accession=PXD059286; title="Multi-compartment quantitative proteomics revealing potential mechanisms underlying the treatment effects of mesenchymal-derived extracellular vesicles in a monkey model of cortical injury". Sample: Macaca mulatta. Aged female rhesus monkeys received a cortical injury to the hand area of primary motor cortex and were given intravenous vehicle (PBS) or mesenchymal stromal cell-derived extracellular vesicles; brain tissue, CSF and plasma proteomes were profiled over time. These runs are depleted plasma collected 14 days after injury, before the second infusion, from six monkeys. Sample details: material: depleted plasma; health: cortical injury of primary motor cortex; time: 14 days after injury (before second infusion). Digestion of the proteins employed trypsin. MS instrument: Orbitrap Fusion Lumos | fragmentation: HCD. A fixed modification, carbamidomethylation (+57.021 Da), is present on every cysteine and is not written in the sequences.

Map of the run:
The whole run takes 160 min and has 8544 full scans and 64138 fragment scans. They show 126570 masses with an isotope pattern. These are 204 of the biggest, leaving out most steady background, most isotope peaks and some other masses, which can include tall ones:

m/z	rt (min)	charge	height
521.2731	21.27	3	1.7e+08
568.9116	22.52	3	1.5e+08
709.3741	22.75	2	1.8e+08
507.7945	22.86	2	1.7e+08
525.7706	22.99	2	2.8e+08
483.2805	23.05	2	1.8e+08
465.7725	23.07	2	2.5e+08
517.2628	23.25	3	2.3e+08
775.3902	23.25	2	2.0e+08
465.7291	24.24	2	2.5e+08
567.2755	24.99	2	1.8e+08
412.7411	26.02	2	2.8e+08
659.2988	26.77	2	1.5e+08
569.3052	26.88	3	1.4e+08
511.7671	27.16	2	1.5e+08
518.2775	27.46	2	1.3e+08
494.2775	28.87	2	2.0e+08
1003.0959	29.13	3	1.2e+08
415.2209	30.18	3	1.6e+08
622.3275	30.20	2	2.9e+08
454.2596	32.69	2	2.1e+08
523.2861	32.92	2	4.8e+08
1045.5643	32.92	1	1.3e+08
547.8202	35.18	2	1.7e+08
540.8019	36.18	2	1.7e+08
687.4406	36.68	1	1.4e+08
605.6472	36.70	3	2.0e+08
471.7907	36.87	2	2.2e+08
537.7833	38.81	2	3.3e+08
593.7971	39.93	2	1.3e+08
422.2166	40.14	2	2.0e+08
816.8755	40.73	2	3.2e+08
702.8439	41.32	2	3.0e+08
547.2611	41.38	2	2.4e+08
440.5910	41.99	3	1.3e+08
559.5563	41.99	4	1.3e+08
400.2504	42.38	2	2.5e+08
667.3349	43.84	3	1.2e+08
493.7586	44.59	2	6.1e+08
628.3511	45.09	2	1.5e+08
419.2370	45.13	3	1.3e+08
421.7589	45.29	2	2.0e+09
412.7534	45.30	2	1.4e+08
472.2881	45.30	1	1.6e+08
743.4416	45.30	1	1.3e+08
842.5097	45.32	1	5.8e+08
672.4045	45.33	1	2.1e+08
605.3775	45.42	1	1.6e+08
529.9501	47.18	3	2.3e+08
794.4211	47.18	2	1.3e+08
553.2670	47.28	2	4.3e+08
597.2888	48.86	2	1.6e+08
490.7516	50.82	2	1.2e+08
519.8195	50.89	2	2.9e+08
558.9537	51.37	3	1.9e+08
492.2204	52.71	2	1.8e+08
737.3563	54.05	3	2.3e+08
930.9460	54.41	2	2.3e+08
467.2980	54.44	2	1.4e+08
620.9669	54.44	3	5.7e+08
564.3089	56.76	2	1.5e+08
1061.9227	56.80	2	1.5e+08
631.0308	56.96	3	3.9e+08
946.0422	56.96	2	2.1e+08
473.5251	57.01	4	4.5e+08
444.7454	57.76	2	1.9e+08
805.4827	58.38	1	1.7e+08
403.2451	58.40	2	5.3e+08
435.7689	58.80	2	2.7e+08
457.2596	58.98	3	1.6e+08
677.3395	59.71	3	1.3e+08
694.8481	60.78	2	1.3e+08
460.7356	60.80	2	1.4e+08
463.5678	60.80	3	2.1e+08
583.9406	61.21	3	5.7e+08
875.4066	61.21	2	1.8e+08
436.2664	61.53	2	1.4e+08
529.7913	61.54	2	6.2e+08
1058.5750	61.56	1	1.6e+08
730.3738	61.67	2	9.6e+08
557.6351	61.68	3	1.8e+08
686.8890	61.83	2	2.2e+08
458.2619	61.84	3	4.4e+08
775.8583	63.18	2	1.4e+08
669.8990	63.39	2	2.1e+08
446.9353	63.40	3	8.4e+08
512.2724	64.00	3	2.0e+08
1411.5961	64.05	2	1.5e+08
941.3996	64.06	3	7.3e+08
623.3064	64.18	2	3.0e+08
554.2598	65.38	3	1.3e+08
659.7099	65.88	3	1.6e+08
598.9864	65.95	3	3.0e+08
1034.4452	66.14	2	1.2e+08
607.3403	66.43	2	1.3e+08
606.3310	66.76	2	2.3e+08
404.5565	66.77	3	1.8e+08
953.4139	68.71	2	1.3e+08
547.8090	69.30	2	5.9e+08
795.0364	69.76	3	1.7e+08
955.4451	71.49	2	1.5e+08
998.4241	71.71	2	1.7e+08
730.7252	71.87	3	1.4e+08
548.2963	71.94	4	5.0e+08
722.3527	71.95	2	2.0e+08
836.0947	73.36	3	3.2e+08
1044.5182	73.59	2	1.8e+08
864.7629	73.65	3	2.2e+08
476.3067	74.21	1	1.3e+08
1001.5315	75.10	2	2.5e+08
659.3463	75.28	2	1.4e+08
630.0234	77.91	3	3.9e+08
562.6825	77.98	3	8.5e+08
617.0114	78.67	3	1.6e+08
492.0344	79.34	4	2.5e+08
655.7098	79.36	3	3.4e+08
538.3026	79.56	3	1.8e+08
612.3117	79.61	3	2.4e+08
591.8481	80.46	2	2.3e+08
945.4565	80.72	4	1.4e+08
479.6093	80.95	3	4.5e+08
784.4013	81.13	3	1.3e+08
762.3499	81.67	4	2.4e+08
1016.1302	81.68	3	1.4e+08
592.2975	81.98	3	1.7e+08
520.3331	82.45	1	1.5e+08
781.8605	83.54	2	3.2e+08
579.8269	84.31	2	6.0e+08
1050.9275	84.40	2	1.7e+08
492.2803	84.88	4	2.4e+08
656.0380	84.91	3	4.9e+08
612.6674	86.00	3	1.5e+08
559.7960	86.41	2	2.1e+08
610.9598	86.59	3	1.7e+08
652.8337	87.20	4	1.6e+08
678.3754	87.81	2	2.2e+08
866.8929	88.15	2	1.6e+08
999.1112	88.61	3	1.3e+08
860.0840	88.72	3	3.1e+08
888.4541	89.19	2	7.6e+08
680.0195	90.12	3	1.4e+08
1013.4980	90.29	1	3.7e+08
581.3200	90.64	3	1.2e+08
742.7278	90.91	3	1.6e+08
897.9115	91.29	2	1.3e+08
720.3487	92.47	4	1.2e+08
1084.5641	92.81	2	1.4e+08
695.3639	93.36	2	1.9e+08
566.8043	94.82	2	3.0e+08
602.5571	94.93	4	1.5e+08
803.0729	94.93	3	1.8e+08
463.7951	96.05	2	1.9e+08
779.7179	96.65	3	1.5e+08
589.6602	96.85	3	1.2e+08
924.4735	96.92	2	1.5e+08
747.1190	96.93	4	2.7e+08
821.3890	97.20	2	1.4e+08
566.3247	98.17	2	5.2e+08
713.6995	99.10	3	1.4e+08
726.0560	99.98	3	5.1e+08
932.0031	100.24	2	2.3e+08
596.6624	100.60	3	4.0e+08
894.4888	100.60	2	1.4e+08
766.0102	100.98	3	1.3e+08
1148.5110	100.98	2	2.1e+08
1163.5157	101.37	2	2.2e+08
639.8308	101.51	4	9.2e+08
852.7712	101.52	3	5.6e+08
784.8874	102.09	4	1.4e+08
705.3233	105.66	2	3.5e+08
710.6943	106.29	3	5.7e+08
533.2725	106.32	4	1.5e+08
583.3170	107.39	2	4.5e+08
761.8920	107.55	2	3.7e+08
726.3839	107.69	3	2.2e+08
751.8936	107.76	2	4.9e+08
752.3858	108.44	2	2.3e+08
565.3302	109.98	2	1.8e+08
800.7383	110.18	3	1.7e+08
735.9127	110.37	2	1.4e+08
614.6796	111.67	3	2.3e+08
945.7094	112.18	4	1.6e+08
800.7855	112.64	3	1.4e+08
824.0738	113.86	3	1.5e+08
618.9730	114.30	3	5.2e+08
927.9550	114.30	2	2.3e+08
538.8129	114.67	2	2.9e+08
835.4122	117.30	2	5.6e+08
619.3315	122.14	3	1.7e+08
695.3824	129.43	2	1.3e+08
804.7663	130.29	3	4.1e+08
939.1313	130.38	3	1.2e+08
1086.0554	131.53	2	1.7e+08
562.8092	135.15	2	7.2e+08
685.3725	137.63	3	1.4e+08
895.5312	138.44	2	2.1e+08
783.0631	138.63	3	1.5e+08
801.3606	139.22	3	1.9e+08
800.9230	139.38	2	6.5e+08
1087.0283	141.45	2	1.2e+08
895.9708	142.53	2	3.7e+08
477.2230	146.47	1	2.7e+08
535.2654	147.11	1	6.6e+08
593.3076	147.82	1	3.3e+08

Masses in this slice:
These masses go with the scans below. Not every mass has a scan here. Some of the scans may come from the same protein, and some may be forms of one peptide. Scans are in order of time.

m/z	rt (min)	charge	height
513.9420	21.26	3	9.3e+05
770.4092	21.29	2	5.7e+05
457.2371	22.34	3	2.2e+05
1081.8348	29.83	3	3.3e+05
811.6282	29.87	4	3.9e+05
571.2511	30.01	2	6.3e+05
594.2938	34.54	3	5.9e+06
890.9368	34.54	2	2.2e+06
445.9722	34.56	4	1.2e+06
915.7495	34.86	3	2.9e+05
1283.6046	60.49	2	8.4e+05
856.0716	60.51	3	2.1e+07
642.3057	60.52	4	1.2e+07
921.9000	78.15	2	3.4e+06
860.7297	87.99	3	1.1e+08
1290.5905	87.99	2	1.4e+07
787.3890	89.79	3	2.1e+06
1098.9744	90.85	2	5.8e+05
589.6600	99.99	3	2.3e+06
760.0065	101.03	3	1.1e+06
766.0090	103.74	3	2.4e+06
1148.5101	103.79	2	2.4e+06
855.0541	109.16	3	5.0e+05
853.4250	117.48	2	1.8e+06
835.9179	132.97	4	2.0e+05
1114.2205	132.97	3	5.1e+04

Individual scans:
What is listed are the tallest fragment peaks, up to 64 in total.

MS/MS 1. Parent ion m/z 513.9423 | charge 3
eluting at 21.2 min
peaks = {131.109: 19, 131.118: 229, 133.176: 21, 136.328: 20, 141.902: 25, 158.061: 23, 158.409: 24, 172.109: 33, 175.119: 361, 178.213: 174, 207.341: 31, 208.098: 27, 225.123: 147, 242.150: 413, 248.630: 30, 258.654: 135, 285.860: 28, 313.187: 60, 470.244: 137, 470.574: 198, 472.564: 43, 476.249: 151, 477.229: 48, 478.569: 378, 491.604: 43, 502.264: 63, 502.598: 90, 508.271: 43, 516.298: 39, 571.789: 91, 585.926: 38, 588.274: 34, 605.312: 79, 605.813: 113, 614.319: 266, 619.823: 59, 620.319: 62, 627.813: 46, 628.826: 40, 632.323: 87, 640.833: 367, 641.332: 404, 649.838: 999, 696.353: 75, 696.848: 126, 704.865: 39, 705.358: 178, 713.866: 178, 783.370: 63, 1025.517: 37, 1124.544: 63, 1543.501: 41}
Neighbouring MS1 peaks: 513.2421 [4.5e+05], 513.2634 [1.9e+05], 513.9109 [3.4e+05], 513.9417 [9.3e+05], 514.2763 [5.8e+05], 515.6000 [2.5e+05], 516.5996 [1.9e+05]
First choice: LQAGTGRPQDANRR
Estimated confidence: 0.90
From: Insulin-like growth factor-binding protein 6 (IGFBP6, H9FTZ5)
Fragment ions: 175.119 y1, 516.298 y4, 258.654 y4++, 614.319 y11++, 649.838 y12++, 713.866 y13++, 476.249 y13+++, 242.150 b2, 313.187 b3, 640.833 y12-H2O++, 704.865 y13-H2O++, 705.358 y13-NH3++, 225.123 b2-NH3, 508.271 precursor-NH3+++, 641.332 y12-H2O++ M+1

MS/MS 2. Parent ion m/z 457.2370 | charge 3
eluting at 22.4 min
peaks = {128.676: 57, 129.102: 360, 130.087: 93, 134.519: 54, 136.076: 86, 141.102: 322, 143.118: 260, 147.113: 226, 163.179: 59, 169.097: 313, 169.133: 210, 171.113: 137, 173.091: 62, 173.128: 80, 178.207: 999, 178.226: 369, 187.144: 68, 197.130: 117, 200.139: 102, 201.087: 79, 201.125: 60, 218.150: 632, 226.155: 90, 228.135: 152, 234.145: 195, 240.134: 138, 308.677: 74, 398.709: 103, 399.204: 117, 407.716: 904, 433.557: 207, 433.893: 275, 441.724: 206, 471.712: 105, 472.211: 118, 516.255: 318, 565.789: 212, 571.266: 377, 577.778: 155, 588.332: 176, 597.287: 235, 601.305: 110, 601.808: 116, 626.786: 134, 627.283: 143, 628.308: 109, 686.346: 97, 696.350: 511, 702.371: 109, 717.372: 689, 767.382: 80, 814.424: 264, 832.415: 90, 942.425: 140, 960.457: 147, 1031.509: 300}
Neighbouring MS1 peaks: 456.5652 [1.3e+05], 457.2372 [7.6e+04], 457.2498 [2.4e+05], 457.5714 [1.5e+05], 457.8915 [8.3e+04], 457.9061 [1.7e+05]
First choice: APAVAEENPKESK
Estimated confidence: 0.99
From: Insulin-like growth factor-binding protein 6 (IGFBP6, H9FTZ5)
Fragment ions: 147.113 y1, 234.145 y2, 588.332 y5, 702.371 y6, 960.457 y8, 1031.509 y9, 516.255 y9++, 565.789 y10++, 601.305 y11++, 433.557 y12+++, 169.097 b2, 240.134 b3, 129.102 y1-H2O, 130.087 y1-NH3, 173.091 y3-H2O++, 141.102 a2, 597.287 internal PAVAEE, 433.893 y12+++ M+1, 601.808 y11++ M+1

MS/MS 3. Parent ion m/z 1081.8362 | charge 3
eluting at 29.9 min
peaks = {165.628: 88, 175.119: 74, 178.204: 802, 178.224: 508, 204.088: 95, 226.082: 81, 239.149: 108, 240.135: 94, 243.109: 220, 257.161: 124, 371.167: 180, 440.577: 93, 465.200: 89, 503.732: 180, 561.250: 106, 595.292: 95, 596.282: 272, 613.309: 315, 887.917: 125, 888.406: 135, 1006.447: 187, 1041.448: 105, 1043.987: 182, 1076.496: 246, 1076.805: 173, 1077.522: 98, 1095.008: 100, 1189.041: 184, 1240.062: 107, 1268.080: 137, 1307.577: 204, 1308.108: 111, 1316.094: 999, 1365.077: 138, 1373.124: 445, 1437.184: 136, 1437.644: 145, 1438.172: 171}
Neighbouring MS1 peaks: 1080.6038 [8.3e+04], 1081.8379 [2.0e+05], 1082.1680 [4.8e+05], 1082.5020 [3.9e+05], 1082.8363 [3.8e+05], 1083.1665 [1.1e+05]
First choice: NQQKNPGTSTTPSQPNSAGVQDTEMGPCRR
Estimated confidence: 0.90
From: Insulin-like growth factor-binding protein 6 (IGFBP6, H9FTZ5)
Fragment ions: 175.119 y1, 1006.447 y8, 503.732 y8++, 561.250 y9++, 887.917 y16++, 1043.987 y19++, 1316.094 y25++, 1373.124 y26++, 1437.184 y27++, 243.109 b2, 371.167 b3, 613.309 b5, 1307.577 y25-NH3++, 226.082 b2-NH3, 595.292 b5-H2O, 596.282 b5-NH3, 257.161 internal QK

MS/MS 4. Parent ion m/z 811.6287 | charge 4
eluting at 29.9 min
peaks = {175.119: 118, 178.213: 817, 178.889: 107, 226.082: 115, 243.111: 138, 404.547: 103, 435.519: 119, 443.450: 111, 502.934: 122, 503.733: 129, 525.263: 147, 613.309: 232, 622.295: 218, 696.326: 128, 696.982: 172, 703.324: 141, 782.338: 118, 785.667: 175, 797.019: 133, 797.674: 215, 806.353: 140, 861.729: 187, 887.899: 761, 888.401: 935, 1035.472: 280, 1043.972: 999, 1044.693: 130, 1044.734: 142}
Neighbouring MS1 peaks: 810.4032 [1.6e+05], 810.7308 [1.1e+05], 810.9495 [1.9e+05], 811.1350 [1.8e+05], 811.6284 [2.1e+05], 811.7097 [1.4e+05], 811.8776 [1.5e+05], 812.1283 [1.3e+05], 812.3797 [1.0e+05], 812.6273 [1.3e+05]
The same neutral mass as scan 3, in a different charge state and at about the same time. The peaks in common include scan 3's b2, b5, y1, y8++, y16++ and y19++.
First choice: NQQKNPGTSTTPSQPNSAGVQDTEMGPCRR
Estimated confidence: 0.60
From: Insulin-like growth factor-binding protein 6 (IGFBP6, H9FTZ5), if the peptide is right
Fragment ions: 175.119 y1, 503.733 y8++, 703.324 y12++, 887.899 y16++, 1043.972 y19++, 696.326 y19+++, 243.111 b2, 613.309 b5, 1035.472 y19-NH3++, 226.082 b2-NH3, 888.401 y16++ M+1

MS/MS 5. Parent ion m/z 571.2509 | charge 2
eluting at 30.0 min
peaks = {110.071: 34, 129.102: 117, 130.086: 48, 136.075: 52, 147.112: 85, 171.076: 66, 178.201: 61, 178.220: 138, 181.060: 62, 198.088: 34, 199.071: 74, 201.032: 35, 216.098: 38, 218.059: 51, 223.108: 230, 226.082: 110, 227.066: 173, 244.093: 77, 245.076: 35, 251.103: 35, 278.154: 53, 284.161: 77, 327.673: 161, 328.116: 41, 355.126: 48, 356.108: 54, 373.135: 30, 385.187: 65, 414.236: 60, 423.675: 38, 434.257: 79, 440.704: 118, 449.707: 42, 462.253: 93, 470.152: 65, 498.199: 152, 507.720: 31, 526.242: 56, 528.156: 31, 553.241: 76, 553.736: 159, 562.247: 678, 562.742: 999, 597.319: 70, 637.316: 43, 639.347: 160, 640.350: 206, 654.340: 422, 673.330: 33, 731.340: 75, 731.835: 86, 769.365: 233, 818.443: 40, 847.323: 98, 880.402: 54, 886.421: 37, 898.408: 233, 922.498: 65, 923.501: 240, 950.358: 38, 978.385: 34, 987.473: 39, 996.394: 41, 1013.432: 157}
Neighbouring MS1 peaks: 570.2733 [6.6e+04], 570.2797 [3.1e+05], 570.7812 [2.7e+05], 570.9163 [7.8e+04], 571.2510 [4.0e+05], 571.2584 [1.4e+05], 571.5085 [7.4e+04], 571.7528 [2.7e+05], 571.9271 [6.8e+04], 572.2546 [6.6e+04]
First choice: QDEDGYRMK
Estimated confidence: 0.99
From: Complement C4-B preproprotein (C4B, H9YW54)
Fragment ions: 147.112 y1, 278.154 y2, 434.257 y3, 597.319 y4, 654.340 y5, 327.673 y5++, 769.365 y6, 385.187 y6++, 898.408 y7, 449.707 y7++, 1013.432 y8, 244.093 b2, 373.135 b3, 498.199 b8++, 129.102 y1-H2O, 130.086 y1-NH3, 637.316 y5-NH3, 880.402 y7-H2O, 440.704 y7-H2O++, 226.082 b2-H2O, 227.066 b2-NH3, 355.126 b3-H2O, 356.108 b3-NH3, 470.152 b4-H2O, 528.156 b5-NH3, 847.323 b7-NH3, 423.675 b7-H2O++, 216.098 a2, 562.247 precursor-H2O++, 562.742 precursor-NH3++, 245.076 internal DE, 136.075 Imm-Y

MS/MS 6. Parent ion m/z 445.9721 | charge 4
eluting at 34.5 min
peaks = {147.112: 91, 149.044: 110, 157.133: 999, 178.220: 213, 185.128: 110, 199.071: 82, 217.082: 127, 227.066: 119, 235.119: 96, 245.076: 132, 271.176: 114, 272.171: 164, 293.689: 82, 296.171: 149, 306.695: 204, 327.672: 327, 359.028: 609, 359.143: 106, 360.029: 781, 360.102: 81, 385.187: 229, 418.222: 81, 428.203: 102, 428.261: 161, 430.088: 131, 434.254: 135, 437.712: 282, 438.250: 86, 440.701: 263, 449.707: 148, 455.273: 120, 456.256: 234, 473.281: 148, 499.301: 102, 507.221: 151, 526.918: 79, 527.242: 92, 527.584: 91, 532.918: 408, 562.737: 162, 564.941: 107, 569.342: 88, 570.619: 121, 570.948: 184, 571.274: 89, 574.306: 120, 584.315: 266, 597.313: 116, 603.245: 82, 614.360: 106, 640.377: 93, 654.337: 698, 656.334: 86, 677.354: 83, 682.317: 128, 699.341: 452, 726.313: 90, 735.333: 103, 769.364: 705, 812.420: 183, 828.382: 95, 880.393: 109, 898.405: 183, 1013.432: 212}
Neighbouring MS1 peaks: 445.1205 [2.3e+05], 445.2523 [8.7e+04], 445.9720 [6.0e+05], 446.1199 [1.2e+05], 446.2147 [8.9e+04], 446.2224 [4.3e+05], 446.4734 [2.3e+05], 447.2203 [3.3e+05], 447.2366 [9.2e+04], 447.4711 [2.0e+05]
Compared with scan 5, this peptide measures about 639.37 Da heavier. The peaks in common include scan 5's y4, y5, y5++, y6, y6++, y7, y7++ and y8.
First choice: ALERGLQDEDGYRMK
Estimated confidence: 0.99
From: Complement C4-B preproprotein (C4B, H9YW54)
Fragment ions: 147.112 y1, 434.254 y3, 597.313 y4, 654.337 y5, 327.672 y5++, 769.364 y6, 385.187 y6++, 898.405 y7, 449.707 y7++, 1013.432 y8, 507.221 y8++, 532.918 y13+++, 185.128 b2, 640.377 b6, 880.393 y7-H2O, 440.701 y7-H2O++, 562.737 y9-NH3++, 157.133 a2, 217.082 internal DE-CO, 227.066 internal DE-H2O, 245.076 internal DE, 360.102 internal DED, 455.273 internal RGLQ, 456.256 internal LERG

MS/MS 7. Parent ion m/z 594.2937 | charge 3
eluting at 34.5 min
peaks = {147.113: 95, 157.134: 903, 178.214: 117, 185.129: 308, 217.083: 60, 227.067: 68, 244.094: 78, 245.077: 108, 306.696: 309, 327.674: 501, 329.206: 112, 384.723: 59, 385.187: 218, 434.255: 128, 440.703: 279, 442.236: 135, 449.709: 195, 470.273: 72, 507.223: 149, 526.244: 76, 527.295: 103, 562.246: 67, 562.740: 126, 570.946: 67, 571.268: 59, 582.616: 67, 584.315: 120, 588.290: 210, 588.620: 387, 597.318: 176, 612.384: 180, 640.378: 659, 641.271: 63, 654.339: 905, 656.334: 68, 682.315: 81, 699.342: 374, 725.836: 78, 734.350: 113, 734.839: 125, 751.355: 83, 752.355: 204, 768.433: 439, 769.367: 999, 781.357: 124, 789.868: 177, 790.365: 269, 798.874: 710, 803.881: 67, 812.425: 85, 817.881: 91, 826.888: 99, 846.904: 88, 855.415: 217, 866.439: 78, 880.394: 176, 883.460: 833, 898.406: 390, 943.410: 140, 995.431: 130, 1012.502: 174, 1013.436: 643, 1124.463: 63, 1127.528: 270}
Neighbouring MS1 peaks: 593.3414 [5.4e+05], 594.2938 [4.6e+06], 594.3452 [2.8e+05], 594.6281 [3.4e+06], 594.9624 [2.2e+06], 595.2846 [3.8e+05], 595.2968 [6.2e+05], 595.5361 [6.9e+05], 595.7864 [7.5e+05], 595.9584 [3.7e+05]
The same neutral mass as scan 6, in a different charge state and at about the same time. Recurring here: scan 6's y5, y5++, y6, y6++, y7, y7++, y8 and y8++.
First choice: ALERGLQDEDGYRMK
Estimated confidence: 0.99
From: Complement C4-B preproprotein (C4B, H9YW54)
Fragment ions: 147.113 y1, 434.255 y3, 597.318 y4, 654.339 y5, 327.674 y5++, 769.367 y6, 385.187 y6++, 898.406 y7, 449.709 y7++, 1013.436 y8, 507.223 y8++, 734.350 y12++, 798.874 y13++, 855.415 y14++, 185.129 b2, 470.273 b4, 527.295 b5, 640.378 b6, 768.433 b7, 384.723 b7++, 883.460 b8, 442.236 b8++, 1012.502 b9, 1127.528 b10, 752.355 b13++, 817.881 b14++, 751.355 y6-H2O, 880.394 y7-H2O, 440.703 y7-H2O++, 995.431 y8-H2O, 1124.463 y9-NH3, 562.246 y9-H2O++, 562.740 y9-NH3++, 725.836 y12-NH3++, 789.868 y13-H2O++, 790.365 y13-NH3++, 846.904 y14-NH3++, 866.439 b8-NH3, 157.134 a2, 612.384 a6, 588.290 precursor-H2O+++, 588.620 precursor-NH3+++, 217.083 internal DE-CO, 227.067 internal DE-H2O, 244.094 internal QD, 245.077 internal DE

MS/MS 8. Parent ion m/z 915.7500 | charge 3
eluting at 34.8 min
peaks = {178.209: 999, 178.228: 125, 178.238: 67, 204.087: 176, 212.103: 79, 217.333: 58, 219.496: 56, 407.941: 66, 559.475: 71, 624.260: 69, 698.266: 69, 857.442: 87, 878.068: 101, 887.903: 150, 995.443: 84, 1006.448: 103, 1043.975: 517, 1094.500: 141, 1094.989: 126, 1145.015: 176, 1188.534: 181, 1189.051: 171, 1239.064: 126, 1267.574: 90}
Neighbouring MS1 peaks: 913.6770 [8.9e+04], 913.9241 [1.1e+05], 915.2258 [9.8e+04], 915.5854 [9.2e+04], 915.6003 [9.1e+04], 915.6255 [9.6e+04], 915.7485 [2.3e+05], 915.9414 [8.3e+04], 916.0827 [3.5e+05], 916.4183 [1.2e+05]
Relative to scan 3, the neutral mass is about 498.26 Da lighter. Shared peaks include scan 3's y8, y16++ and y19++.
First choice: NPGTSTTPSQPNSAGVQDTEMGPCRR
Estimated confidence: 0.90
From: Insulin-like growth factor-binding protein 6 (IGFBP6, H9FTZ5)
Fragment ions: 1006.448 y8, 887.903 y16++, 995.443 y18++, 1043.975 y19++, 1094.500 y20++, 1145.015 y21++, 1188.534 y22++, 1239.064 y23++, 1267.574 y24++, 212.103 b2

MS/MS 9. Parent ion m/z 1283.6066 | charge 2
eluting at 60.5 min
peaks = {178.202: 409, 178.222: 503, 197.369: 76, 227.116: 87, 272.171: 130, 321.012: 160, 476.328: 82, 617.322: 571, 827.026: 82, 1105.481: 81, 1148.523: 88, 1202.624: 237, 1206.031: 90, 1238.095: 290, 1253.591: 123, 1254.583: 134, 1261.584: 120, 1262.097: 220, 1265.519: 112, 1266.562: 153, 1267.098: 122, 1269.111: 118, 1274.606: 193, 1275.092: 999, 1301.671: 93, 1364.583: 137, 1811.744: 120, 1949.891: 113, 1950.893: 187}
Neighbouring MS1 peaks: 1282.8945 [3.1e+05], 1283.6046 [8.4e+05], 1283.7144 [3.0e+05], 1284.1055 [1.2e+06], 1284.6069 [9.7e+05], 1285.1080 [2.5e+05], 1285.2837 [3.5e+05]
First choice: SRLLATLCSAEVCQCAEGKCPR
Estimated confidence: 0.90
From: Complement C4-B preproprotein (C4B, H9YW54)
Fragment ions: 272.171 y2, 617.322 y5, 1105.481 y9, 1265.519 y10, 1364.583 y11, 1811.744 y15, 1202.624 b11, 1301.671 b12, 1949.891 b17, 227.116 b2-NH3, 1274.606 precursor-H2O++, 1275.092 precursor-NH3++, 1950.893 b17 M+1

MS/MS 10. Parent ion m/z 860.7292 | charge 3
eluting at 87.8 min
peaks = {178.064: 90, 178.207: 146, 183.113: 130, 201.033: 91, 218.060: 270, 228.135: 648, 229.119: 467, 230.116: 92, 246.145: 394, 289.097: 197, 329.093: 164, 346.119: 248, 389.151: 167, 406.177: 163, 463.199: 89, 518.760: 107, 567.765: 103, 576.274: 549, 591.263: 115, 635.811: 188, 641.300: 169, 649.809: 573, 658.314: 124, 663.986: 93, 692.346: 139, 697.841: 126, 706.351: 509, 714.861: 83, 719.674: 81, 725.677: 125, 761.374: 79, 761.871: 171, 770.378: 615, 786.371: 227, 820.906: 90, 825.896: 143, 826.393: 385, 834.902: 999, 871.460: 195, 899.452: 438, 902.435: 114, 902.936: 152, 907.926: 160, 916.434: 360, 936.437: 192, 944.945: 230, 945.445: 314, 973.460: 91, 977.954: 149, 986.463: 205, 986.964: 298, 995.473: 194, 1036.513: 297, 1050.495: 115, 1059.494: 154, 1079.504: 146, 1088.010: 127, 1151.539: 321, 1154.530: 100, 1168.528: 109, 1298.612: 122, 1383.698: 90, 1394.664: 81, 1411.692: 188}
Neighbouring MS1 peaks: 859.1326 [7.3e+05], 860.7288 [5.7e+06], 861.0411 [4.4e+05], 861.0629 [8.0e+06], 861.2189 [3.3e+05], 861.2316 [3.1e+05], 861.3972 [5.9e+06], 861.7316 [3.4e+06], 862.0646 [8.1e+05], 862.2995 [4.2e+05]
First choice: QRAACAQLHDFLQEYGTQGCQV
Estimated confidence: 0.99
From: Complement C4-B preproprotein (C4B, H9YW54)
Fragment ions: 246.145 y2, 406.177 y3, 463.199 y4, 591.263 y5, 658.314 b6, 786.371 b7, 899.452 b8, 1036.513 b9, 518.760 b9++, 1151.539 b10, 576.274 b10++, 1298.612 b11, 649.809 b11++, 1411.692 b12, 706.351 b12++, 770.378 b13++, 834.902 b14++, 916.434 b15++, 944.945 b16++, 995.473 b17++, 1059.494 b18++, 1088.010 b19++, 228.135 y2-H2O, 229.119 y2-NH3, 389.151 y3-NH3, 567.765 b10-NH3++, 641.300 b11-NH3++, 1394.664 b12-NH3, 697.841 b12-NH3++, 761.374 b13-H2O++, 761.871 b13-NH3++, 825.896 b14-H2O++, 826.393 b14-NH3++, 907.926 b15-NH3++, 936.437 b16-NH3++, 986.463 b17-H2O++, 986.964 b17-NH3++, 1050.495 b18-H2O++, 1079.504 b19-NH3++, 871.460 a8, 1383.698 a12, 218.060 internal GC, 230.116 internal TQ, 289.097 internal CQ, 346.119 internal QGC, 945.445 b16++ M+1

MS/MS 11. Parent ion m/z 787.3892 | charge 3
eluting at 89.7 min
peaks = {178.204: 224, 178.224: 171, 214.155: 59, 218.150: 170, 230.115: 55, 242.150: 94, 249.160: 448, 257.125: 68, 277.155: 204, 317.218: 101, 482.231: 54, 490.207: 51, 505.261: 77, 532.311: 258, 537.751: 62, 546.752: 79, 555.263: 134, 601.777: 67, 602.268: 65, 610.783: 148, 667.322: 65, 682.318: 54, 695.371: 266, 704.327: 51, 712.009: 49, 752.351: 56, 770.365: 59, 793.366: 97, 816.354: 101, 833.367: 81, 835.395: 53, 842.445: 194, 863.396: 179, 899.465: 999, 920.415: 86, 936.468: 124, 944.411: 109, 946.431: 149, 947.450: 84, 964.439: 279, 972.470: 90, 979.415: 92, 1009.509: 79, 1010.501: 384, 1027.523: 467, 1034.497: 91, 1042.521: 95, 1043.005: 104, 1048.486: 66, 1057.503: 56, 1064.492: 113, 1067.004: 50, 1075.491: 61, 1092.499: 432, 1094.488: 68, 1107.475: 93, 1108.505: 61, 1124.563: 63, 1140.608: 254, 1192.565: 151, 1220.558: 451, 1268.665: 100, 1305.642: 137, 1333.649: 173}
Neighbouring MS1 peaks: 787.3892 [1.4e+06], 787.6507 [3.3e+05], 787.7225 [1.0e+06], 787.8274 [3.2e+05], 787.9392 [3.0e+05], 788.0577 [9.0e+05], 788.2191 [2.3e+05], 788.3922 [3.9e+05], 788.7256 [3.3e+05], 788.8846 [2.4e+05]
First choice: no reliable match

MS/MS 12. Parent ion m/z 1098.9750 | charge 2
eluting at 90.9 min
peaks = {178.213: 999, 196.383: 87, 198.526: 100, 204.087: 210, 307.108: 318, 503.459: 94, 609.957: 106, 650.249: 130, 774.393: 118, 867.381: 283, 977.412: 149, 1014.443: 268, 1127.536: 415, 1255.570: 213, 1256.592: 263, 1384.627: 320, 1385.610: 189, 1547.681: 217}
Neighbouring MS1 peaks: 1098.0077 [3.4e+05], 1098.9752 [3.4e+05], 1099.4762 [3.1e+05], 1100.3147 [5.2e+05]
First choice: AACAQLHDFLQEYGTQGCQ
Estimated confidence: 0.90
From: Complement C4-B preproprotein (C4B, H9YW54)
Fragment ions: 307.108 y2, 650.249 y6, 867.381 b8, 1014.443 b9, 1127.536 b10, 1255.570 b11, 1384.627 b12, 1547.681 b13

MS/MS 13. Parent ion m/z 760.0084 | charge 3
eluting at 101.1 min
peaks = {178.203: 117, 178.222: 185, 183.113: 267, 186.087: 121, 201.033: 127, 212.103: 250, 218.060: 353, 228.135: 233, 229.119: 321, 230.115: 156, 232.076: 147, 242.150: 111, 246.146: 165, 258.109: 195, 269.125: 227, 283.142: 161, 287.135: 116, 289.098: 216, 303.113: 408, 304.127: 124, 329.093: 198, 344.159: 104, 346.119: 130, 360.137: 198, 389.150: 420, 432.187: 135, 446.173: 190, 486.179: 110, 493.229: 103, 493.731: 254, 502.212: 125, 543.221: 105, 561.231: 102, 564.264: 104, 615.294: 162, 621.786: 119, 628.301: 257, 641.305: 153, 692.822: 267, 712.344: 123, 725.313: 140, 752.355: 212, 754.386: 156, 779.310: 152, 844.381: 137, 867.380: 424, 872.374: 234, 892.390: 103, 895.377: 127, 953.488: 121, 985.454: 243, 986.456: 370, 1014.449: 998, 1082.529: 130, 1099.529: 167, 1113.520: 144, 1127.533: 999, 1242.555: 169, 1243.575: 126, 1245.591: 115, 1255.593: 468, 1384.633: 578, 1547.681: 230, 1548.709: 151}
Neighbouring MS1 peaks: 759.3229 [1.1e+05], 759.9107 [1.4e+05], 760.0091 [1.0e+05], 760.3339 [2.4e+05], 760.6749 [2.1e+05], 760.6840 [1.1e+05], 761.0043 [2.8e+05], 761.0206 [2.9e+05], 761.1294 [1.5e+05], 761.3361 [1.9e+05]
Compared with scan 12, the neutral mass is about 81.07 Da heavier. Recurring here: that scan's b8, b9, b10, b11 and b12.
First choice: AACAQLHDFLQEYGT(-18.01)QGCQV
Estimated confidence: 0.85
From: Complement C4-B preproprotein (C4B, H9YW54)
Fragment ions: 246.146 y2, 303.113 b3, 502.212 b5, 615.294 b6, 752.355 b7, 867.380 b8, 1014.449 b9, 1127.533 b10, 1255.593 b11, 628.301 b11++, 1384.633 b12, 692.822 b12++, 844.381 b15++, 228.135 y2-H2O, 229.119 y2-NH3, 389.150 y3-NH3, 446.173 y4-NH3, 986.456 a9, 186.087 internal QG, 212.103 internal T(-18.01)Q, 218.060 internal GC, 230.115 internal QE-CO, 232.076 internal AC, 242.150 internal QL, 258.109 internal QE, 269.125 internal GT(-18.01)Q, 289.098 internal CQ, 304.127 internal YGT(-18.01), 346.119 internal QGC, 360.137 internal CAQ, 432.187 internal YGT(-18.01)Q

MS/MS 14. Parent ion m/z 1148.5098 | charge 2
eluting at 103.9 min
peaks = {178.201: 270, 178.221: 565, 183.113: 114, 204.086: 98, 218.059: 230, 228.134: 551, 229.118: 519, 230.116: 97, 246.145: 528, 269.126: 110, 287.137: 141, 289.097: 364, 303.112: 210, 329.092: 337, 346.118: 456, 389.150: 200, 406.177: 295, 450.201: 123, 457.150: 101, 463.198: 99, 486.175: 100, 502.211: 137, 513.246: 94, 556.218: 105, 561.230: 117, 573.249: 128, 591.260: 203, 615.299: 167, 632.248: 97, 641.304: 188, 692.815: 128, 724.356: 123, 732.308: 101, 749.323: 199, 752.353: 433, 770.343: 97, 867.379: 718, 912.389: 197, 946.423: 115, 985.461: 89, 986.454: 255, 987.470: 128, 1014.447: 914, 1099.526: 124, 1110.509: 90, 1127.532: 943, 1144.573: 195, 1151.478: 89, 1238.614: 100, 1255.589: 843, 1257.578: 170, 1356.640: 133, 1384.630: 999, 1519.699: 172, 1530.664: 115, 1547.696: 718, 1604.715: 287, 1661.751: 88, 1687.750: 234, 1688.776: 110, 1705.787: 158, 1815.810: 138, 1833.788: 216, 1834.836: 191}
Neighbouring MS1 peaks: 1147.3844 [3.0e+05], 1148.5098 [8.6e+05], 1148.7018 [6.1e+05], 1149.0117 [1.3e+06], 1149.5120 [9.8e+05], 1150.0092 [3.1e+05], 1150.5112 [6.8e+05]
Against scan 13, this peptide measures about 18.00 Da heavier. Recurring here: that scan's b7, b8, b9, b10, b11, b12, b12++ and y2.
First choice: AACAQLHDFLQEYGTQGCQV
Estimated confidence: 0.99
From: Complement C4-B preproprotein (C4B, H9YW54)
Fragment ions: 246.145 y2, 406.177 y3, 463.198 y4, 591.260 y5, 749.323 y7, 912.389 y8, 303.112 b3, 502.211 b5, 615.299 b6, 752.353 b7, 867.379 b8, 1014.447 b9, 1127.532 b10, 1255.589 b11, 1384.630 b12, 692.815 b12++, 1547.696 b13, 1604.715 b14, 1705.787 b15, 228.134 y2-H2O, 229.118 y2-NH3, 389.150 y3-NH3, 732.308 y7-NH3, 1151.478 y10-H2O, 1110.509 b10-NH3, 1530.664 b13-NH3, 1687.750 b15-H2O, 1815.810 b16-H2O, 724.356 a7, 986.454 a9, 1356.640 a12, 1519.699 a13, 218.059 internal GC, 230.116 internal TQ, 269.126 internal GTQ-H2O, 287.137 internal GTQ, 289.097 internal CQ, 346.118 internal QGC, 450.201 internal YGTQ, 513.246 internal LHDF

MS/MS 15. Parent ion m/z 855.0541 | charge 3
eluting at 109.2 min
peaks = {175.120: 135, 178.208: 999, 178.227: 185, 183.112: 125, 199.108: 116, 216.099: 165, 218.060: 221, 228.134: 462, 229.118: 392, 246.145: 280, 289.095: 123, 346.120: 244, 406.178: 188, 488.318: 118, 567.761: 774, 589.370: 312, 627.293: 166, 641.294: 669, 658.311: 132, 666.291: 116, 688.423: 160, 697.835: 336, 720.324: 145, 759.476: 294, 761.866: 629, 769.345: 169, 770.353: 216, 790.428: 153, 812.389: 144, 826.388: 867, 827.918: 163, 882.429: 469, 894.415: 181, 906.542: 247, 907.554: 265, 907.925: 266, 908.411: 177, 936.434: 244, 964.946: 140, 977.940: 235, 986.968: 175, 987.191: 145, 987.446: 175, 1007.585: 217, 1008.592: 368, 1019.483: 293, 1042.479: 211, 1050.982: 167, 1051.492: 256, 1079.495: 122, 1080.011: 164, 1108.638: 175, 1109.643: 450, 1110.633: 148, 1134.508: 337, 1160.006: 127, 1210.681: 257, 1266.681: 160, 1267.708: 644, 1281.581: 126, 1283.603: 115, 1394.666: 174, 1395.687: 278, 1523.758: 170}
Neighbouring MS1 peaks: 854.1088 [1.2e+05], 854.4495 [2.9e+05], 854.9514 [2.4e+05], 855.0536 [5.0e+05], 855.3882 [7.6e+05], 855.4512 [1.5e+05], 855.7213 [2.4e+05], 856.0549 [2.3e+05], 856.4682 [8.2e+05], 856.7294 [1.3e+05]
Relative to scan 10, the neutral mass is about 17.03 Da lighter. Shared peaks include scan 10's y2 and y3. Moved by the same mass, divided by the ion's charge: that scan's b7 to 769.345, b8 to 882.429, b9 to 1019.483, b10 to 1134.508, b10++ to 567.761.
First choice: (-17.03)-QRAACAQLHDFLQEYGTQGCQV
Estimated confidence: 0.99
From: Complement C4-B preproprotein (C4B, H9YW54)
Fragment ions: 246.145 y2, 406.178 y3, 769.345 b7, 882.429 b8, 1019.483 b9, 1134.508 b10, 567.761 b10++, 1281.581 b11, 1394.666 b12, 697.835 b12++, 761.866 b13++, 826.388 b14++, 907.925 b15++, 936.434 b16++, 986.968 b17++, 1050.982 b18++, 1079.495 b19++, 228.134 y2-H2O, 229.118 y2-NH3, 977.940 b17-H2O++, 1042.479 b18-NH3++, 218.060 internal GC, 289.095 internal CQ, 346.120 internal QGC, 1051.492 b18++ M+1

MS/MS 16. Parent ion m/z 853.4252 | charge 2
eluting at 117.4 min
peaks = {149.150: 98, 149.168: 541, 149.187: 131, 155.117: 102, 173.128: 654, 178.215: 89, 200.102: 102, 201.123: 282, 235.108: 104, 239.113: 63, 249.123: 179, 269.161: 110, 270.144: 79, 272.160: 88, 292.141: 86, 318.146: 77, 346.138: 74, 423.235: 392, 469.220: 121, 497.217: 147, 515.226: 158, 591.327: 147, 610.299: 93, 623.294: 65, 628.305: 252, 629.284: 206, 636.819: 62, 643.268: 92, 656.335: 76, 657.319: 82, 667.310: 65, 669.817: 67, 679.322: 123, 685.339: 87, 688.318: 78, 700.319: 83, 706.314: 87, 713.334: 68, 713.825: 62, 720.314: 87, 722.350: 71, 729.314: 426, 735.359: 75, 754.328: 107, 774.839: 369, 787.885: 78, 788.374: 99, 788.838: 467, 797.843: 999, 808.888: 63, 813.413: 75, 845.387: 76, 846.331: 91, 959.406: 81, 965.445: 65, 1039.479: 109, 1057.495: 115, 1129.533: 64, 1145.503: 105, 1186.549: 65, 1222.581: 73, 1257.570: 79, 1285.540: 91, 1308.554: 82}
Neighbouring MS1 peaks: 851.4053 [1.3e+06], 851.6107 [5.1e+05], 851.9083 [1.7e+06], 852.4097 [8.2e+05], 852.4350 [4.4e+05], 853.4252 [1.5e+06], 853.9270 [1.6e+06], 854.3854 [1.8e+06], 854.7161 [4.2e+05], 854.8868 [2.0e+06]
First choice: unidentified

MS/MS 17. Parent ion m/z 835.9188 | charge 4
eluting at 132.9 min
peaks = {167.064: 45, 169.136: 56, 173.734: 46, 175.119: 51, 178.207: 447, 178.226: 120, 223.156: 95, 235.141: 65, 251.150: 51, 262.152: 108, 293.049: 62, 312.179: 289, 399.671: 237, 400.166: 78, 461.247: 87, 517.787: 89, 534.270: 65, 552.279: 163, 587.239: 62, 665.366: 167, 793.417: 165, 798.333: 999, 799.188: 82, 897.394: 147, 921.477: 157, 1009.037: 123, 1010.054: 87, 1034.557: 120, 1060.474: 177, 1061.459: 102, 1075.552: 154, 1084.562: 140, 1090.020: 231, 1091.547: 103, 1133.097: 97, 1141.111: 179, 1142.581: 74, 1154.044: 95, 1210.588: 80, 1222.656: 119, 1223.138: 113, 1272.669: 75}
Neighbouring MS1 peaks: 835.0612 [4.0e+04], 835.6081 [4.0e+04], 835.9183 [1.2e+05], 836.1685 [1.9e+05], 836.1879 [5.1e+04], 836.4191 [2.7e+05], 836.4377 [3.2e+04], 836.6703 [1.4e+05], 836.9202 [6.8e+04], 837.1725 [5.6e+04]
First choice: HLDSVLQQLQTEVYRGAQTLYVPNCDHR
Estimated confidence: 0.99
From: Insulin-like growth factor-binding protein 6 (IGFBP6, H9FTZ5)
Fragment ions: 175.119 y1, 312.179 y2, 587.239 y4, 798.333 y6, 399.671 y6++, 897.394 y7, 1060.474 y8, 1090.020 y18++, 1154.044 y19++, 1210.588 y20++, 251.150 b2, 552.279 b5, 665.366 b6, 793.417 b7, 921.477 b8, 461.247 b8++, 1034.557 b9, 517.787 b9++, 1084.562 b19++, 1141.111 b20++, 1222.656 b21++, 534.270 b5-H2O, 1075.552 b19-H2O++, 223.156 a2

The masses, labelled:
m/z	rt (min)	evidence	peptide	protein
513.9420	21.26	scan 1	LQAGTGRPQDANRR	IGFBP6
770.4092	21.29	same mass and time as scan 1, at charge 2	LQAGTGRPQDANRR	IGFBP6
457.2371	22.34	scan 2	APAVAEENPKESK	IGFBP6
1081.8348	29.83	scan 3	NQQKNPGTSTTPSQPNSAGVQDTEMGPCRR	IGFBP6
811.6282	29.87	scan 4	NQQKNPGTSTTPSQPNSAGVQDTEMGPCRR (uncertain)	IGFBP6, if the peptide is right
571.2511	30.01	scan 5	QDEDGYRMK	C4B
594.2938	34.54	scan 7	ALERGLQDEDGYRMK	C4B
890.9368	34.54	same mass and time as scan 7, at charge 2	ALERGLQDEDGYRMK	C4B
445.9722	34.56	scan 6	ALERGLQDEDGYRMK	C4B
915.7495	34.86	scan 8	NPGTSTTPSQPNSAGVQDTEMGPCRR	IGFBP6
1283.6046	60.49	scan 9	SRLLATLCSAEVCQCAEGKCPR	C4B
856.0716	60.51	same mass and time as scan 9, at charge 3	SRLLATLCSAEVCQCAEGKCPR	C4B
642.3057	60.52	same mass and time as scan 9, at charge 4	SRLLATLCSAEVCQCAEGKCPR	C4B
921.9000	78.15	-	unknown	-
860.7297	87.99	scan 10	QRAACAQLHDFLQEYGTQGCQV	C4B
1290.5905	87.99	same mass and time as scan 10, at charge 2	QRAACAQLHDFLQEYGTQGCQV	C4B
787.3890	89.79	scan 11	unknown	-
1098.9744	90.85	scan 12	AACAQLHDFLQEYGTQGCQ	C4B
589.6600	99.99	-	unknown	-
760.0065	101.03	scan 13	AACAQLHDFLQEYGT(-18.01)QGCQV	C4B
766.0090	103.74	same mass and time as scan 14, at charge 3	AACAQLHDFLQEYGTQGCQV	C4B
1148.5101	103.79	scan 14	AACAQLHDFLQEYGTQGCQV	C4B
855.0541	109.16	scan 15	(-17.03)-QRAACAQLHDFLQEYGTQGCQV	C4B
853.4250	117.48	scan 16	unknown	-
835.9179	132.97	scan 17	HLDSVLQQLQTEVYRGAQTLYVPNCDHR	IGFBP6
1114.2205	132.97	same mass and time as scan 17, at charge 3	HLDSVLQQLQTEVYRGAQTLYVPNCDHR	IGFBP6

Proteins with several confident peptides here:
- Scans 1, 2, 3, 8 and 17: 5 peptides of Insulin-like growth factor-binding protein 6 (IGFBP6, H9FTZ5). These scans cover residues 108-192 of its 239 residues. Scan 4 may belong here too.
- Scans 5, 6, 7, 9, 10, 12, 13, 14 and 15: 6 peptides of Complement C4-B preproprotein (C4B, H9YW54). These scans cover residues 1576-1597, 1601-1615 and 1723-1744 of its 1744 residues.